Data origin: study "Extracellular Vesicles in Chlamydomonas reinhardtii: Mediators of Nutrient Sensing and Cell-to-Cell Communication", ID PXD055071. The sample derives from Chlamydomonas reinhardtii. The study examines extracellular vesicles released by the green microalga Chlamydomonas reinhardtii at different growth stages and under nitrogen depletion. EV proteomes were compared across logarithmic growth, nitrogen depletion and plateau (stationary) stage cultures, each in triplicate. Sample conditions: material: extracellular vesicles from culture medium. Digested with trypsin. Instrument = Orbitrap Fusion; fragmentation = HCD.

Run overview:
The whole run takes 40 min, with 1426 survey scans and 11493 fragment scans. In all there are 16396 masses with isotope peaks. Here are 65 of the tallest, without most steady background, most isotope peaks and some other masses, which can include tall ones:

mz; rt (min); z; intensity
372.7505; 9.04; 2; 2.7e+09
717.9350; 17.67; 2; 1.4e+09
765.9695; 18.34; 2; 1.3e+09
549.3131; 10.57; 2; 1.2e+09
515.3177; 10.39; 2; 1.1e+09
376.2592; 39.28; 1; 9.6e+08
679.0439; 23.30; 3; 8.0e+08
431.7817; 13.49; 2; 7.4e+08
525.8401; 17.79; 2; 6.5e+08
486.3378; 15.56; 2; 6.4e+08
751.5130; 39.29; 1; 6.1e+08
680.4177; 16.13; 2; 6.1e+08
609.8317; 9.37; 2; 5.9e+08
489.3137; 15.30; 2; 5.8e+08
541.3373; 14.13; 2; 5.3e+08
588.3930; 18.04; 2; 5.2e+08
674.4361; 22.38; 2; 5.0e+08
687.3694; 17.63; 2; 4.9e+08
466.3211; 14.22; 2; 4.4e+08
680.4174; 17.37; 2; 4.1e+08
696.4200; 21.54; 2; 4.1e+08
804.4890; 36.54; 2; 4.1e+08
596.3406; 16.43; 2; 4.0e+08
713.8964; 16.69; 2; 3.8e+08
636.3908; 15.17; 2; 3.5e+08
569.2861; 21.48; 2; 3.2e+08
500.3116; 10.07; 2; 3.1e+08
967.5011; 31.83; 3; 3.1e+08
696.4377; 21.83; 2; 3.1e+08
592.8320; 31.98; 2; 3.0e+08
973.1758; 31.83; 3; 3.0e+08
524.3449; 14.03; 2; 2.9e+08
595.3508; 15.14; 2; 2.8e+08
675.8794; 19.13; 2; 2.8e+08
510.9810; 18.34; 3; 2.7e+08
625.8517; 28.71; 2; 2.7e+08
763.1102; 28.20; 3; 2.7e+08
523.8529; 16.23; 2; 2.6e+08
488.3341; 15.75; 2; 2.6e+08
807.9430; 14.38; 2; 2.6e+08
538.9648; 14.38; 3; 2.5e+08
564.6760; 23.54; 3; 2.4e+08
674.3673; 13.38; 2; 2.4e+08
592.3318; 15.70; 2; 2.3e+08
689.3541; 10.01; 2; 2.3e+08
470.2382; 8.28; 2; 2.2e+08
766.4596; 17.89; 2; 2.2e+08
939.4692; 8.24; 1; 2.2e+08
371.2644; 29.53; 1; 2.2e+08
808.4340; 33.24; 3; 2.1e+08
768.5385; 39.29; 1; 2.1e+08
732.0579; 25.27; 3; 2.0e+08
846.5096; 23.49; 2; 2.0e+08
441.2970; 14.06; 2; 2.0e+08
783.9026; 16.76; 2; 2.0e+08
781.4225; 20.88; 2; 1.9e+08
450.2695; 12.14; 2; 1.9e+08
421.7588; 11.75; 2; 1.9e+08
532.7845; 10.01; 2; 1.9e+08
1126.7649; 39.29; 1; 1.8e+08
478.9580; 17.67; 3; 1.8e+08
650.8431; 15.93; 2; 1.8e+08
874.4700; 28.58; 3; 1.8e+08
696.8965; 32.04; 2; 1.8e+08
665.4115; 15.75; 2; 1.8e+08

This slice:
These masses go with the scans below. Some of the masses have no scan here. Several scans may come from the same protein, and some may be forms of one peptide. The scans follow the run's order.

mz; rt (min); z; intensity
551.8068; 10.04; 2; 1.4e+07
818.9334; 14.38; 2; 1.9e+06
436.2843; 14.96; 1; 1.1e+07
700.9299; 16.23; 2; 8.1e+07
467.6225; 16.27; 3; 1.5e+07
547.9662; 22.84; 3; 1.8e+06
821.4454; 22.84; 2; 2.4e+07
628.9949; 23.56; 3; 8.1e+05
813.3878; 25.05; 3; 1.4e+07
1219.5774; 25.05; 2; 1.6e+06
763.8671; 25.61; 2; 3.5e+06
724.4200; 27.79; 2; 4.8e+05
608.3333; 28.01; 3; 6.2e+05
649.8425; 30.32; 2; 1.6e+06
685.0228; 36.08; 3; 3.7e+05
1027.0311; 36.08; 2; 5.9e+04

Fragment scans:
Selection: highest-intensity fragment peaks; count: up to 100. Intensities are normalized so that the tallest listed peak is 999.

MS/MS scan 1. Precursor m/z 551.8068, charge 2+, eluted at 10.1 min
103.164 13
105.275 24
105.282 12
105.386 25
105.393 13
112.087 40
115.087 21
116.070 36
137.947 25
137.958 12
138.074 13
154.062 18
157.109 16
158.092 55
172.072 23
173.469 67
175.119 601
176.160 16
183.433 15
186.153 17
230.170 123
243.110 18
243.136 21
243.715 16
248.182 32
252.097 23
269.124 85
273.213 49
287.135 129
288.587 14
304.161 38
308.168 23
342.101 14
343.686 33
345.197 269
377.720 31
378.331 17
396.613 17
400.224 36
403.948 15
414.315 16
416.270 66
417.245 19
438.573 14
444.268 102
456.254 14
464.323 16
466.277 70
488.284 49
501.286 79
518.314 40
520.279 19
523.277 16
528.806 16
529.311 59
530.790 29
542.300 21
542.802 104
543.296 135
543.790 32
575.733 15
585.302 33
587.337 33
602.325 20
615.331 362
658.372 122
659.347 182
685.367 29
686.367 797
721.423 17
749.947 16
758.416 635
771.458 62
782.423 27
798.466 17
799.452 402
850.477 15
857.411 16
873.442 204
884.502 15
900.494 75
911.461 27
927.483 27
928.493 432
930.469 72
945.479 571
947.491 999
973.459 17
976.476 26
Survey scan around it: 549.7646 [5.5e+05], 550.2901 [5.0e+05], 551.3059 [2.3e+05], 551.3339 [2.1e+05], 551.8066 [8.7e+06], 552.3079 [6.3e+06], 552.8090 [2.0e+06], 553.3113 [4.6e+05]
Putative peptide: (+229.16)-DVGNAIER (very strong, 99%)
Protein: Uncharacterized protein (CHLRE_14g632350v5, A0A2K3CYS9)
Explained peaks: 686.37 is b5 | 758.42 is y7 | 175.12 is y1 | 928.49 is b7 | 799.45 is b6 | 615.33 is b4 | 345.20 is b1 | 659.35 is y6 | 543.30 is p-NH3^2 | 287.14 is y2-NH3 | 230.17 is whole tag | 658.37 is a5 | 542.80 is p-H2O^2 | 444.27 is b2 | 501.29 is b3 | 900.49 is a7 | 416.27 is a2 | 771.46 is a6 | 158.09 is y1-NH3 | 488.28 is y4 | 112.09 is R-NH3 immonium | 304.16 is y2 | 587.34 is a4 | 585.30 is y5-NH3 | 911.46 is b7-NH3 | 782.42 is b6-NH3 | 172.07 is int GN | 243.14 is int IE | 602.33 is y5 | 417.25 is y3 | 243.11 is int GNA | 157.11 is y1-H2O

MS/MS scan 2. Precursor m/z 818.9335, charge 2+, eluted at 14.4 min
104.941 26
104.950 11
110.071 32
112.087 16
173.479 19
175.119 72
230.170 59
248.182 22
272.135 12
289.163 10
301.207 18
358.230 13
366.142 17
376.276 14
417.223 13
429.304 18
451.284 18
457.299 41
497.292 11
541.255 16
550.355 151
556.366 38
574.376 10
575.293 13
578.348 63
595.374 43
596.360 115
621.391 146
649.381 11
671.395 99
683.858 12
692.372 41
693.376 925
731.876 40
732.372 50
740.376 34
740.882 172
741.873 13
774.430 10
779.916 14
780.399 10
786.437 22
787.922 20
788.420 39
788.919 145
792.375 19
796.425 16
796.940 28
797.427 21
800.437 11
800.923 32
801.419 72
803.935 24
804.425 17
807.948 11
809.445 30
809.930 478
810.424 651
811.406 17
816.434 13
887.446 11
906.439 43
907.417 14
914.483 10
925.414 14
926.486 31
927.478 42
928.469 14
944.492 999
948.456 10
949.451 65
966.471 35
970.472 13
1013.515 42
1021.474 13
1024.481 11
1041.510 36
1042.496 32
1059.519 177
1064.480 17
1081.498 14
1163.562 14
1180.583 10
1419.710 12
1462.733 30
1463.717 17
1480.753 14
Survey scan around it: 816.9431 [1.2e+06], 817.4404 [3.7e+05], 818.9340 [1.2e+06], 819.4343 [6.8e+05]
Putative peptide: no confident match

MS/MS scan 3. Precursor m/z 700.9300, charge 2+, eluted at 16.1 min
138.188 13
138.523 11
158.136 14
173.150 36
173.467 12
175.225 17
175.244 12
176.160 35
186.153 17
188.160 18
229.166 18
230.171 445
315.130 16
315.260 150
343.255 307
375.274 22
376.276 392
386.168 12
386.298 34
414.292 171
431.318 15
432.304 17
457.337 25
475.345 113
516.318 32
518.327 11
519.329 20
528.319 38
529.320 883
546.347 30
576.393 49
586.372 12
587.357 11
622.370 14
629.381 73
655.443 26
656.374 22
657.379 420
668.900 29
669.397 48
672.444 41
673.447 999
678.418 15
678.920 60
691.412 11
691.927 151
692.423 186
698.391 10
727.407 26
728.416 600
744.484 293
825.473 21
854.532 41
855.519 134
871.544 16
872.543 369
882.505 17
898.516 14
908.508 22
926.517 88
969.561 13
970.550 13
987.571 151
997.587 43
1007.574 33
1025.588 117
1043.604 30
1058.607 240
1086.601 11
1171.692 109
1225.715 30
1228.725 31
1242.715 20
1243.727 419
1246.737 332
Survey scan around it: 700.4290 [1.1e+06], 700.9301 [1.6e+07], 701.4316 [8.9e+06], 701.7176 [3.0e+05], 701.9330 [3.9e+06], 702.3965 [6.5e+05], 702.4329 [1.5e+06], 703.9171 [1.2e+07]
Putative peptide: (+229.16)-LADQAPTVK(+229.16) (very strong, 99%)
Protein: Pherophorin domain-containing protein (CHLRE_17g696700v5, A0A2K3CNM5)
Explained peaks: 673.45 is y4 | 529.32 is b3 | 728.42 is b5 | 230.17 is whole tag | 657.38 is b4 | 376.28 is y1 | 872.54 is y6 | 343.26 is b1 | 744.48 is y5 | 1058.61 is y8 | 692.42 is p-NH3^2 | 414.29 is b2 | 987.57 is y7 | 691.93 is p-H2O^2 | 315.26 is a1 | 855.52 is y6-NH3 | 1025.59 is b8 | 475.35 is y2 | 926.52 is b7 | 629.38 is a4 | 576.39 is y3 | 997.59 is a8 | 854.53 is y6-H2O | 386.30 is a2 | 1007.57 is b8-H2O | 457.34 is y2-H2O | 908.51 is b7-H2O | 825.47 is b6 | 315.13 is int ADQ | 970.55 is y7-NH3 | 969.56 is y7-H2O | 386.17 is int ADQA

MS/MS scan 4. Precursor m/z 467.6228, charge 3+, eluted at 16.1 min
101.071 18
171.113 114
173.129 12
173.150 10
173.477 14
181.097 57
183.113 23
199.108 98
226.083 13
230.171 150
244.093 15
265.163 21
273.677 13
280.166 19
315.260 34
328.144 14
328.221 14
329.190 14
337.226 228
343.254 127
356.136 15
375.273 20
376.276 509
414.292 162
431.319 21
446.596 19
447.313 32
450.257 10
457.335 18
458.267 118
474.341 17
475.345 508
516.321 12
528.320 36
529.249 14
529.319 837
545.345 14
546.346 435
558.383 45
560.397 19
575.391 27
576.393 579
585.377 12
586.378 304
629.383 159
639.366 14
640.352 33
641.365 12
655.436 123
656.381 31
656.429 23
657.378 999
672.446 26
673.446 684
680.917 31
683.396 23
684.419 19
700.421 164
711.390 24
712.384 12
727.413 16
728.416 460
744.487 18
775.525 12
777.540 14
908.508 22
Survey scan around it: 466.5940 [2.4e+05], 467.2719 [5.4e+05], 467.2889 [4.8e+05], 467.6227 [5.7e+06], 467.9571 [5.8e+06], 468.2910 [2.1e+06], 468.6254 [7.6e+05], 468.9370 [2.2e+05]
Same neutral mass as scan 3, in a different charge state and at about the same time. The peaks in common include scan 3's b3, b4, b5, y1, y2, y3, y4 and y5.
Putative peptide: (+229.16)-LADQAPTVK(+229.16) (very strong, 99%)
Protein: Pherophorin domain-containing protein (CHLRE_17g696700v5, A0A2K3CNM5)
Explained peaks: 657.38 is b4 | 529.32 is b3 | 673.45 is y4 | 576.39 is y3 | 376.28 is y1 | 475.35 is y2 | 728.42 is b5 | 337.23 is y4^2 | 700.42 is a5 | 414.29 is b2 | 629.38 is a4 | 230.17 is whole tag | 343.25 is b1 | 655.44 is y4-H2O | 171.11 is int PT-CO | 199.11 is int PT | 181.10 is int PT-H2O | 558.38 is y3-H2O | 315.26 is a1 | 640.35 is b4-NH3 | 711.39 is b5-NH3 | 908.51 is b7-H2O | 744.49 is y5 | 457.34 is y2-H2O | 101.07 is Q immonium | 244.09 is int DQ | 328.22 is y4-H2O^2 | 639.37 is b4-H2O

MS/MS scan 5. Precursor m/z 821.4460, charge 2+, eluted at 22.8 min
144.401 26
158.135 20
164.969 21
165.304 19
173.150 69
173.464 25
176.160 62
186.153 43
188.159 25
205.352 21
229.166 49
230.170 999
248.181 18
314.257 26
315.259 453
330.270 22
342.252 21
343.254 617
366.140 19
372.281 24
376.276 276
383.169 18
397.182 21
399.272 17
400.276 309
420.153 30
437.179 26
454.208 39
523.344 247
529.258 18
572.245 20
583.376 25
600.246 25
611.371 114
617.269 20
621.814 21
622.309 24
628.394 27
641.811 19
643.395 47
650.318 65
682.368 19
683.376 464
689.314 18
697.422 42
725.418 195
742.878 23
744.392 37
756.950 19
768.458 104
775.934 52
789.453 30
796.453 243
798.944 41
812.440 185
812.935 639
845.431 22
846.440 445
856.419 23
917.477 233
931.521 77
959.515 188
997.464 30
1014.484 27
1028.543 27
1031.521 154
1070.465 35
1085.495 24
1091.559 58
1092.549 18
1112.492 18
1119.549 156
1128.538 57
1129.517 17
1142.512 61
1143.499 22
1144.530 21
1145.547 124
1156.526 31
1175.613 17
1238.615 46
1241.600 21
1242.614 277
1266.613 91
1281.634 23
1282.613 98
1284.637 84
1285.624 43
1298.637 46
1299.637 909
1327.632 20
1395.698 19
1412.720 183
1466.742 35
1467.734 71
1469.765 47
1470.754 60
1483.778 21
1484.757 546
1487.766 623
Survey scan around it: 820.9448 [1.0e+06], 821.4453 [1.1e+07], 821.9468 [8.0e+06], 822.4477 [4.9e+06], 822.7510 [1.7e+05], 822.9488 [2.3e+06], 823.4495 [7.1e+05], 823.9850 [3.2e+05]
Putative peptide: (+229.16)-IGPNNAYC(+57.02)FK(+229.16) (very strong, 99%)
Protein: Pherophorin domain-containing protein (CHLRE_17g696700v5, A0A2K3CNM5)
Explained peaks: 230.17 is whole tag | 1299.64 is y9 | 812.94 is p-NH3^2 | 343.25 is b1 | 683.38 is y3 | 315.26 is a1 | 846.44 is y4 | 400.28 is b2 | 1242.61 is y8 | 376.28 is y1 | 523.34 is y2 | 796.45 is b6 | 917.48 is y5 | 725.42 is b5 | 959.52 is b7 | 812.44 is p-H2O^2 | 1119.55 is b8 | 1031.52 is y6 | 611.37 is b4 | 768.46 is a6 | 1282.61 is y9-NH3 | 1266.61 is b9 | 931.52 is a7 | 650.32 is y9^2 | 1091.56 is a8 | 1128.54 is y7-NH3 | 1238.62 is a9 | 697.42 is a5 | 1014.48 is y6-NH3 | 583.38 is a4 | 372.28 is a2 | 397.18 is int PNNA | 621.81 is y8^2 | 641.81 is y9-NH3^2 | 383.17 is int GPNN

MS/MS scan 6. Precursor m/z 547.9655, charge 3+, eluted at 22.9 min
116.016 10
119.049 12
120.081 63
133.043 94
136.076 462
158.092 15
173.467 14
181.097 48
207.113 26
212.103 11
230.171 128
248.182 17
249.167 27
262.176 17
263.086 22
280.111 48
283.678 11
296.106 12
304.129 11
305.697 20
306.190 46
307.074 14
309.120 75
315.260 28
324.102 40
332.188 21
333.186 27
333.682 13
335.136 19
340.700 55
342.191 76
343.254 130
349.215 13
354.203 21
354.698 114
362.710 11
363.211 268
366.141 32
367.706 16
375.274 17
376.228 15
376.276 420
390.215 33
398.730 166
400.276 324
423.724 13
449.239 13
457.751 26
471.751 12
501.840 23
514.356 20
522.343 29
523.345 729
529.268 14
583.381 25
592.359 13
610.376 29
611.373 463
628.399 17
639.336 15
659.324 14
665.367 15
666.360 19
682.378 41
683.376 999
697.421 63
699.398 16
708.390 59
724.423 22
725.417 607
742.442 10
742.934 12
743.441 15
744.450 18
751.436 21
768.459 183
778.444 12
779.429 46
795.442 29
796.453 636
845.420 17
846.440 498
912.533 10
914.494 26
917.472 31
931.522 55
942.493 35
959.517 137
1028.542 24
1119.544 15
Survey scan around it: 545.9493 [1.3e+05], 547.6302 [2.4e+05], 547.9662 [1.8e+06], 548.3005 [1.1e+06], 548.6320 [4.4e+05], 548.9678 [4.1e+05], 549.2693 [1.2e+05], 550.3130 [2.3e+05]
The same neutral mass as scan 5, in a different charge state and at about the same time. Recurring here: scan 5's b6, b7, b8, y1, y2, y3, y4 and y5.
Putative peptide: (+229.16)-IGPNNAYC(+57.02)FK(+229.16) (very strong, 99%)
Protein: Pherophorin domain-containing protein (CHLRE_17g696700v5, A0A2K3CNM5)
Explained peaks: 683.38 is y3 | 523.35 is y2 | 796.45 is b6 | 725.42 is b5 | 846.44 is y4 | 611.37 is b4 | 136.08 is Y immonium | 376.28 is y1 | 400.28 is b2 | 768.46 is a6 | 959.52 is b7 | 343.25 is b1 | 230.17 is whole tag | 133.04 is C(cam) immonium | 342.19 is y3^2 | 120.08 is F immonium | 697.42 is a5 | 708.39 is b5-NH3 | 931.52 is a7 | 779.43 is b6-NH3 | 324.10 is int YC(+57.02) | 942.49 is b7-NH3 | 917.47 is y5 | 315.26 is a1 | 583.38 is a4 | 262.18 is y2^2 | 1119.54 is b8 | 665.37 is y3-H2O | 423.72 is y4^2 | 333.68 is y3-NH3^2 | 778.44 is b6-H2O | 296.11 is int YC(+57.02)-CO | 212.10 is int PN

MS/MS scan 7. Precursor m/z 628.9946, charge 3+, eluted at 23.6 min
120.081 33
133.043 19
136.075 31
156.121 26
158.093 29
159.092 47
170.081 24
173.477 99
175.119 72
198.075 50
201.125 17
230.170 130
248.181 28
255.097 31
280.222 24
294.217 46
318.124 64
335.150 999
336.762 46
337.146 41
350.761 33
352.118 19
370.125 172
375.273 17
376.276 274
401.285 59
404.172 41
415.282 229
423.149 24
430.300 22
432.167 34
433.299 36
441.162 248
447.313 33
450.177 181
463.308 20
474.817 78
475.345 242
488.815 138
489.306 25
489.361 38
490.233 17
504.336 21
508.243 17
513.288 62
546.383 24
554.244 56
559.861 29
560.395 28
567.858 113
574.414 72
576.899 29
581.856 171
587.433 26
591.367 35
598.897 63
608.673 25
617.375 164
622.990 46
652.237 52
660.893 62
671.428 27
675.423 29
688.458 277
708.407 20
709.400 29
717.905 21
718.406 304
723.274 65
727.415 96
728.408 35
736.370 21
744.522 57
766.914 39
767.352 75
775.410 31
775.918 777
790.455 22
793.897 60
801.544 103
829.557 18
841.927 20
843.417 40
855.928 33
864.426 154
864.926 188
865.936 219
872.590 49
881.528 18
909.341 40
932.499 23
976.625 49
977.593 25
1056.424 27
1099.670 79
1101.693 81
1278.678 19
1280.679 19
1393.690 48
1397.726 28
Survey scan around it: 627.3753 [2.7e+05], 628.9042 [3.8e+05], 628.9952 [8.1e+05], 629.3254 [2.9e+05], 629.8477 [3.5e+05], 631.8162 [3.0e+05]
Putative peptide: (+229.16)-K(+229.16)IEFWASDN(+0.98)C(+57.02)R (very strong, 99%)
Protein: Pherophorin domain-containing protein (CHLRE_17g696700v5, A0A2K3CNM5)
Explained peaks: 335.15 is y2 | 775.92 is b9^2 | 718.41 is b8^2 | 415.28 is b3^2 | 450.18 is y3 | 581.86 is b5^2 | 617.38 is b6^2 | 488.82 is b4^2 | 230.17 is whole tag | 175.12 is y1 | 723.27 is y6 | 318.12 is y2-NH3 | 660.89 is b7^2 | 652.24 is y5 | 976.63 is b4 | 159.09 is W immonium | 622.99 is p-H2O^3 | 294.22 is b1^2 | 766.91 is b9-H2O^2 | 432.17 is y3-H2O | 350.76 is b2^2 | 855.93 is b10^2 | 120.08 is F immonium | 158.09 is y1-NH3 | 709.40 is b8-H2O^2 | 1056.42 is y8 | 587.43 is b1 | 133.04 is C(cam) immonium | 829.56 is b3

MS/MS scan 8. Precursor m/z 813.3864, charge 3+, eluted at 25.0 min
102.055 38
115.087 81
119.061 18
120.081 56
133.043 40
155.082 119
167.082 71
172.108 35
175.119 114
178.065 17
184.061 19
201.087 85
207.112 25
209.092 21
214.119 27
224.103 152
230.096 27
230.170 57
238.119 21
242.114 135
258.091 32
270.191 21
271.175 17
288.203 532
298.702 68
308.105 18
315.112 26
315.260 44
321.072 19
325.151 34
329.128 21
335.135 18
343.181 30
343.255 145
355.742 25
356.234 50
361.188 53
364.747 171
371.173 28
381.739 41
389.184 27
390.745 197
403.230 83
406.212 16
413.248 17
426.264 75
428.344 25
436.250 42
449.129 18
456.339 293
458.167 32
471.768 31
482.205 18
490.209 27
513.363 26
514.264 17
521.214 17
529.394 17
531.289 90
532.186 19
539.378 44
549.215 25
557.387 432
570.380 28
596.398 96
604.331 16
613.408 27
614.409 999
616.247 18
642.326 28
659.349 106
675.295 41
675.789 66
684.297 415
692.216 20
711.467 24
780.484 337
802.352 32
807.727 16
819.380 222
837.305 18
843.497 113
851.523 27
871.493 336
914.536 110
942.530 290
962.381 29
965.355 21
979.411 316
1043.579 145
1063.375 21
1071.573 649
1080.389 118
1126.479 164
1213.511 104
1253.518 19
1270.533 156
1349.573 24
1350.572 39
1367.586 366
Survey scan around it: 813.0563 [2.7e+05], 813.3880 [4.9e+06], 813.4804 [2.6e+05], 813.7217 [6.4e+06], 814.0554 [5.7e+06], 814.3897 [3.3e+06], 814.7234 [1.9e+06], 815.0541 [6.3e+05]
Putative peptide: (+229.16)-LLTGPC(+57.02)AEPGSFC(+57.02)C(+57.02)QQDLR (very strong, 99%)
Protein: Pherophorin domain-containing protein (CHLRE_17g696700v5, A0A2K3CNM5)
Explained peaks: 614.41 is b4 | 1071.57 is b8 | 288.20 is y2 | 557.39 is b3 | 684.30 is y11^2 | 1367.59 is y11 | 871.49 is b6 | 979.41 is y7 | 456.34 is b2 | 942.53 is b7 | 819.38 is y6 | 1126.48 is y8 | 1270.53 is y10 | 224.10 is int PGS-H2O | 1043.58 is a8 | 343.26 is b1 | 242.11 is int PGS | 155.08 is int GP | 175.12 is y1 | 843.50 is a6 | 914.54 is a7 | 659.35 is y5 | 1213.51 is y9 | 596.40 is b4-H2O | 531.29 is y4 | 201.09 is int AE | 403.23 is y3 | 675.79 is y11-NH3^2 | 230.17 is whole tag | 120.08 is F immonium | 539.38 is b3-H2O | 315.26 is a1 | 675.30 is y11-H2O^2 | 133.04 is C(cam) immonium | 1350.57 is y11-NH3 | 102.06 is E immonium | 258.09 is int PC(+57.02) | 802.35 is y6-NH3 | 962.38 is y7-NH3 | 642.33 is y5-NH3 | 230.10 is int PC(+57.02)-CO | 490.21 is y7^2 | 389.18 is int PGSF | 315.11 is int GPC(+57.02) | 428.34 is a2 | 549.22 is int PGSFC(+57.02) | 711.47 is b5 | 1349.57 is y11-H2O | 270.19 is y2-H2O | 329.13 is int PC(+57.02)A | 532.19 is int C(+57.02)QQD | 1253.52 is y10-NH3 | 308.11 is int FC(+57.02) | 449.13 is int C(+57.02)C(+57.02)Q | 529.39 is a3 | 271.18 is y2-NH3 | 514.26 is y4-NH3

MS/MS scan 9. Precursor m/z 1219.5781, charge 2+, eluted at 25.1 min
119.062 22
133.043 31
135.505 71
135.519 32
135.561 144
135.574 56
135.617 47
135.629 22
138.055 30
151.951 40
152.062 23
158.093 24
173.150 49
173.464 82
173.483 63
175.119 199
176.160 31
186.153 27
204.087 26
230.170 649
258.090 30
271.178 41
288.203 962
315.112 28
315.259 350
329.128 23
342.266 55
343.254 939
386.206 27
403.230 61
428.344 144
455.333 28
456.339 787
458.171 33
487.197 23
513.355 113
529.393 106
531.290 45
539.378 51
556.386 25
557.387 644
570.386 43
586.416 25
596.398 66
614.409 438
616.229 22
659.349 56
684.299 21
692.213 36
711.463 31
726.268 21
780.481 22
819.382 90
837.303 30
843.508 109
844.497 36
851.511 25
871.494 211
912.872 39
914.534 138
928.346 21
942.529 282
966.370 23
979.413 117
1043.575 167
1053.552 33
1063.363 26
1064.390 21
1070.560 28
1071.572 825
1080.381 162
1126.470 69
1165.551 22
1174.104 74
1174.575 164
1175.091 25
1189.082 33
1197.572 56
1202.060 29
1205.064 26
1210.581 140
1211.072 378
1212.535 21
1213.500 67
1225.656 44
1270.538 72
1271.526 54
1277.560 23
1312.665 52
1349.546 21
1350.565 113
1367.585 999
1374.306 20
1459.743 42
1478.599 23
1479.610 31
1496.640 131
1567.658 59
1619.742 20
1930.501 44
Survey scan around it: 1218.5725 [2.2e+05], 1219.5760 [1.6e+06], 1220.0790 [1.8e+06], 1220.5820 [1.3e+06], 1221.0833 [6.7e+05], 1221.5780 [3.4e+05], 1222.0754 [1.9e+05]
The same neutral mass as scan 8, in a different charge state and at about the same time. Shared peaks include that scan's y5, y6, y7, y8, y9, y10, y11 and y11^2.
Putative peptide: (+229.16)-LLTGPC(+57.02)AEPGSFC(+57.02)C(+57.02)QQDLR (very strong, 99%)
Protein: Pherophorin domain-containing protein (CHLRE_17g696700v5, A0A2K3CNM5)
Explained peaks: 1367.59 is y11 | 288.20 is y2 | 343.25 is b1 | 1071.57 is b8 | 456.34 is b2 | 230.17 is whole tag | 557.39 is b3 | 614.41 is b4 | 1211.07 is p-NH3^2 | 315.26 is a1 | 942.53 is b7 | 871.49 is b6 | 175.12 is y1 | 1043.58 is a8 | 428.34 is a2 | 1210.58 is p-H2O^2 | 914.53 is a7 | 1496.64 is y12 | 979.41 is y7 | 1350.57 is y11-NH3 | 529.39 is a3 | 819.38 is y6 | 1270.54 is y10 | 1126.47 is y8 | 1213.50 is y9 | 596.40 is b4-H2O | 403.23 is y3 | 1567.66 is y13 | 659.35 is y5 | 1312.67 is b11 | 539.38 is b3-H2O | 531.29 is y4 | 1225.66 is b10 | 1459.74 is b12 | 271.18 is y2-NH3 | 912.87 is y15^2 | 1053.55 is b8-H2O | 458.17 is int PC(+57.02)AE | 711.46 is b5 | 133.04 is C(cam) immonium | 1479.61 is y12-NH3 | 258.09 is int PC(+57.02) | 315.11 is int GPC(+57.02) | 386.21 is y3-NH3 | 586.42 is a4 | 158.09 is y1-NH3 | 1478.60 is y12-H2O | 329.13 is int PC(+57.02)A | 684.30 is y11^2

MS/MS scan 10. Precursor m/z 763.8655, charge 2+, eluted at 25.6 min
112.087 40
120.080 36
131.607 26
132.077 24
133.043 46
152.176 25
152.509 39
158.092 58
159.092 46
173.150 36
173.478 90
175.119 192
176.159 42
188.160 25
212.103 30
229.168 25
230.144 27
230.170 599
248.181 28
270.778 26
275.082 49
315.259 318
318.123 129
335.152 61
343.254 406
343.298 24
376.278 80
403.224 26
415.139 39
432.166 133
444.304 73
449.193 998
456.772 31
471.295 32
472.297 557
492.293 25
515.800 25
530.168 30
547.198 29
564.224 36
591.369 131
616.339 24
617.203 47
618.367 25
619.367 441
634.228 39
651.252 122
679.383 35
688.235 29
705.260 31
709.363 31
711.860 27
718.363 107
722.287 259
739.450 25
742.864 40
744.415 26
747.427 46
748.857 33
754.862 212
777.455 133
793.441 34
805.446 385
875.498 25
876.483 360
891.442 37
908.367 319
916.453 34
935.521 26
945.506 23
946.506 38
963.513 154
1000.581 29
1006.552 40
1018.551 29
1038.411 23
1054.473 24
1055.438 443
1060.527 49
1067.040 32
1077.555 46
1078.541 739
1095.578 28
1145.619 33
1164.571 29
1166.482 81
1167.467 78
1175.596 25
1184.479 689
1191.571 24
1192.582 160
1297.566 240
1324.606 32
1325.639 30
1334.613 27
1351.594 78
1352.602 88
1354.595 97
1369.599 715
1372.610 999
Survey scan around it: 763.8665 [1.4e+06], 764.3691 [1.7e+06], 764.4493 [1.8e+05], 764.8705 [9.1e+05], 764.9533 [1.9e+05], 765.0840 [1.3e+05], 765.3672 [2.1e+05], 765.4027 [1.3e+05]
Putative peptide: (+229.16)-IEFWASDNC(+57.02)R (very strong, 99%)
Protein: Pherophorin domain-containing protein (CHLRE_17g696700v5, A0A2K3CNM5)
Explained peaks: 449.19 is y3 | 1078.54 is b7 | 1184.48 is y9 | 230.17 is whole tag | 472.30 is b2 | 1055.44 is y8 | 619.37 is b3 | 343.25 is b1 | 805.45 is b4 | 876.48 is b5 | 908.37 is y7 | 315.26 is a1 | 722.29 is y6 | 754.86 is p-H2O^2 | 175.12 is y1 | 1192.58 is b8 | 963.51 is b6 | 777.46 is a4 | 432.17 is y3-NH3 | 591.37 is a3 | 318.12 is y2-NH3 | 651.25 is y5 | 444.30 is a2 | 335.15 is y2 | 158.09 is y1-NH3 | 1060.53 is b7-H2O | 275.08 is int NC(+57.02) | 159.09 is W immonium | 133.04 is C(cam) immonium | 112.09 is R-NH3 immonium | 634.23 is y5-NH3 | 564.22 is y4 | 120.08 is F immonium | 705.26 is y6-NH3 | 547.20 is y4-NH3 | 1334.61 is b9-H2O | 935.52 is a6 | 945.51 is b6-H2O | 1038.41 is y8-NH3

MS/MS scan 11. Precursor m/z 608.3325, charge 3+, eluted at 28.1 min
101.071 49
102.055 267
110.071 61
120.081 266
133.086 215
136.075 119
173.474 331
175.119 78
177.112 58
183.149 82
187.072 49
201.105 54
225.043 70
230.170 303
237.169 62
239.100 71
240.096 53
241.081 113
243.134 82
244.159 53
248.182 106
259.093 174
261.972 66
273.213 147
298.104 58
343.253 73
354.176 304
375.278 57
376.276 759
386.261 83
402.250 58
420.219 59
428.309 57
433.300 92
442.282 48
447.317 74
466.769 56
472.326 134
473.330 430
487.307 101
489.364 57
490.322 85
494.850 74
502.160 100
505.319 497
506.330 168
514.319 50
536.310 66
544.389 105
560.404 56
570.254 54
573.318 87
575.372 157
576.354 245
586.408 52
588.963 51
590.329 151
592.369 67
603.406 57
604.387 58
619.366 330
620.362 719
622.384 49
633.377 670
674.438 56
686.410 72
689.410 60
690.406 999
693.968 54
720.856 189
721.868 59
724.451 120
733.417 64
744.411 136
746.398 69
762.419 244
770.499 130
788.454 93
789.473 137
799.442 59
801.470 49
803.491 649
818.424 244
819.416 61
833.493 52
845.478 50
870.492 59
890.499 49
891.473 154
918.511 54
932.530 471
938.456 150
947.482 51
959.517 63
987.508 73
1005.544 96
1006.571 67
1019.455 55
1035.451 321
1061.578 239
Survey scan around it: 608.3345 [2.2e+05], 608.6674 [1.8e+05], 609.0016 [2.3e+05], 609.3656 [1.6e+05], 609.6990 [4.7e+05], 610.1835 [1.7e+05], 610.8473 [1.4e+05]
Putative peptide: (+229.16)-FEIALEEEGAEK(+229.16) (very strong, 99%)
Protein: Acyl carrier protein (CHLRE_13g577100v5, Q6UKY5)
Explained peaks: 690.41 is b4 | 376.28 is y1 | 633.38 is y4 | 803.49 is b5 | 505.32 is y2 | 932.53 is b6 | 619.37 is b3 | 230.17 is whole tag | 102.06 is E immonium | 120.08 is F immonium | 576.35 is y3 | 762.42 is y5 | 1061.58 is b7 | 744.41 is y5-H2O | 487.31 is y2-H2O | 244.16 is y2-H2O^2

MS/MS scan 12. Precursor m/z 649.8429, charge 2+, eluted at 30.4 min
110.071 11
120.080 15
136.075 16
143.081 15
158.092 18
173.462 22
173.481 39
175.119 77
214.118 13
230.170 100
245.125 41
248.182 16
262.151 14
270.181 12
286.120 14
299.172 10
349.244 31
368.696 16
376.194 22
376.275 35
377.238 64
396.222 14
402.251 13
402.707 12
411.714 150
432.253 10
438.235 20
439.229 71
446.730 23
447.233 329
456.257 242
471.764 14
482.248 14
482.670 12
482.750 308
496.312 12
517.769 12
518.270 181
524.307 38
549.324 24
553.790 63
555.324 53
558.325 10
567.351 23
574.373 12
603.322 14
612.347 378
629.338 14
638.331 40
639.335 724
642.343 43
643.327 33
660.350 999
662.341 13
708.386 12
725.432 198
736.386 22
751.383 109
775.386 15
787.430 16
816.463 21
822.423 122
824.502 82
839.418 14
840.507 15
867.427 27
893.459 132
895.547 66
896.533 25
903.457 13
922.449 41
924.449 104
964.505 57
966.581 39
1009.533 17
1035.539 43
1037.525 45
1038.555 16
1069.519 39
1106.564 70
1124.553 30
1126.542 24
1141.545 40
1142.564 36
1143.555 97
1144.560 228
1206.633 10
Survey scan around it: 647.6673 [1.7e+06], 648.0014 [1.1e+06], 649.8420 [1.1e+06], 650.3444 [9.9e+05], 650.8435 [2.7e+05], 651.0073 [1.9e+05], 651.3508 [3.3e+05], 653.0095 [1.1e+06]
Putative peptide: (+229.16)-FFDPMGLSR (very strong, 99%)
Protein: Chlorophyll a-b binding protein, chloroplastic (LhcI-7, Q75VY4)
Explained peaks: 660.35 is y6 | 639.34 is b3 | 924.45 is b6 | 230.17 is whole tag | 175.12 is y1 | 1106.56 is b8-H2O | 377.24 is b1 | 1037.53 is b7 | 642.34 is y6-H2O | 245.13 is y2-NH3 | 922.45 is y8 | 524.31 is b2 | 643.33 is y6-NH3 | 349.24 is a1 | 867.43 is b5 | 736.39 is b4 | 158.09 is y1-NH3 | 1009.53 is a7 | 120.08 is F immonium | 262.15 is y2 | 286.12 is int PMG | 496.31 is a2 | 432.25 is y4

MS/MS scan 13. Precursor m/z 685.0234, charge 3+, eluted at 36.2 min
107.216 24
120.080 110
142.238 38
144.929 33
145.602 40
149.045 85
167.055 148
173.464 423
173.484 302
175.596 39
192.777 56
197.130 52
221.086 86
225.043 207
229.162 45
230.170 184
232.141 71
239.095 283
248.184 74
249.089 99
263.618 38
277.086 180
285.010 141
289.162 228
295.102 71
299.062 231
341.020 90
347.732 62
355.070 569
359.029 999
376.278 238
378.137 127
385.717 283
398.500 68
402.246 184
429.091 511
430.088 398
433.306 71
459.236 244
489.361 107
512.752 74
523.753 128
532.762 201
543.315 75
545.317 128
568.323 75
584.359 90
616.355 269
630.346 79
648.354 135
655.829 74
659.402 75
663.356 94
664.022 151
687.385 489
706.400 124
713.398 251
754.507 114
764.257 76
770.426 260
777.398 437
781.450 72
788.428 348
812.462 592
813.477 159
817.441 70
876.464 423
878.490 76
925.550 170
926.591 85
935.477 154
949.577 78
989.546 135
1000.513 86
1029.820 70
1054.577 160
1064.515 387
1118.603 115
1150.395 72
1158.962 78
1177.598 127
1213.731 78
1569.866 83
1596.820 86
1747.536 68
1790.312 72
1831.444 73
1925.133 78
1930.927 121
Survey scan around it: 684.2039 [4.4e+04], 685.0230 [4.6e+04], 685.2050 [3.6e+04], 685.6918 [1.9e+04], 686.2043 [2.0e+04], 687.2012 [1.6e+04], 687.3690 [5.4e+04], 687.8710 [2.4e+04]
Putative peptide: (+229.16)-VTDAATM(+15.99)EIVEM(+15.99)VLGGR (very strong, 99%)
Protein: acetylglutamate kinase (CHLRE_01g015000v5, A8HPI1)
Explained peaks: 812.46 is y8-CH4SO | 687.39 is b5 | 777.40 is y7 | 876.46 is y8 | 1064.52 is b8 | 788.43 is b6 | 616.36 is b4 | 770.43 is b6-H2O | 713.40 is y7-CH4SO | 289.16 is y3 | 230.17 is whole tag | 402.25 is y4 | 925.55 is y9-CH4SO | 935.48 is b7 | 648.35 is y6 | 989.55 is y9 | 545.32 is b3 | 378.14 is int TM(+15.99)E | 1177.60 is b9 | 1118.60 is y10 | 1000.51 is b8-CH4SO | 232.14 is y2

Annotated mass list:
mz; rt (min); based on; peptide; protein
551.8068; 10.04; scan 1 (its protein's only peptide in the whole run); (+229.16)-DVGNAIER; Uncharacterized protein (A0A2K3CYS9) (rests on one peptide)
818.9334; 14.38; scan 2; unassigned; -
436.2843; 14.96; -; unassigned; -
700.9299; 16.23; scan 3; (+229.16)-LADQAPTVK(+229.16); Pherophorin domain-containing protein (A0A2K3CNM5)
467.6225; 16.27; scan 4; (+229.16)-LADQAPTVK(+229.16); Pherophorin domain-containing protein (A0A2K3CNM5)
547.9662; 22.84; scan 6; (+229.16)-IGPNNAYC(+57.02)FK(+229.16); Pherophorin domain-containing protein (A0A2K3CNM5)
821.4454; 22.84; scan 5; (+229.16)-IGPNNAYC(+57.02)FK(+229.16); Pherophorin domain-containing protein (A0A2K3CNM5)
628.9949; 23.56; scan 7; (+229.16)-K(+229.16)IEFWASDN(+0.98)C(+57.02)R; Pherophorin domain-containing protein (A0A2K3CNM5)
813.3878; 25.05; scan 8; (+229.16)-LLTGPC(+57.02)AEPGSFC(+57.02)C(+57.02)QQDLR; Pherophorin domain-containing protein (A0A2K3CNM5)
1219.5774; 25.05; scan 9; (+229.16)-LLTGPC(+57.02)AEPGSFC(+57.02)C(+57.02)QQDLR; Pherophorin domain-containing protein (A0A2K3CNM5)
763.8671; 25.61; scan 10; (+229.16)-IEFWASDNC(+57.02)R; Pherophorin domain-containing protein (A0A2K3CNM5)
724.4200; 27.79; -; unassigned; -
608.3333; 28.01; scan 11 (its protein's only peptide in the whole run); (+229.16)-FEIALEEEGAEK(+229.16); Acyl carrier protein (Q6UKY5) (rests on one peptide)
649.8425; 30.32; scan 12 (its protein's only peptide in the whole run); (+229.16)-FFDPMGLSR; LhcI-7 (rests on one peptide)
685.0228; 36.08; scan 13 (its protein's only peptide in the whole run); (+229.16)-VTDAATM(+15.99)EIVEM(+15.99)VLGGR; acetylglutamate kinase (A8HPI1) (rests on one peptide)
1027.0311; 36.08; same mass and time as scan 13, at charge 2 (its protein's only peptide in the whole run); (+229.16)-VTDAATM(+15.99)EIVEM(+15.99)VLGGR; acetylglutamate kinase (A8HPI1) (rests on one peptide)

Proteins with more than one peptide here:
- Scans 3, 4, 5, 6, 7, 8, 9 and 10: 5 peptides of Pherophorin domain-containing protein (CHLRE_17g696700v5, A0A2K3CNM5). These scans cover residues 249-257 and 259-298 of its 391 residues.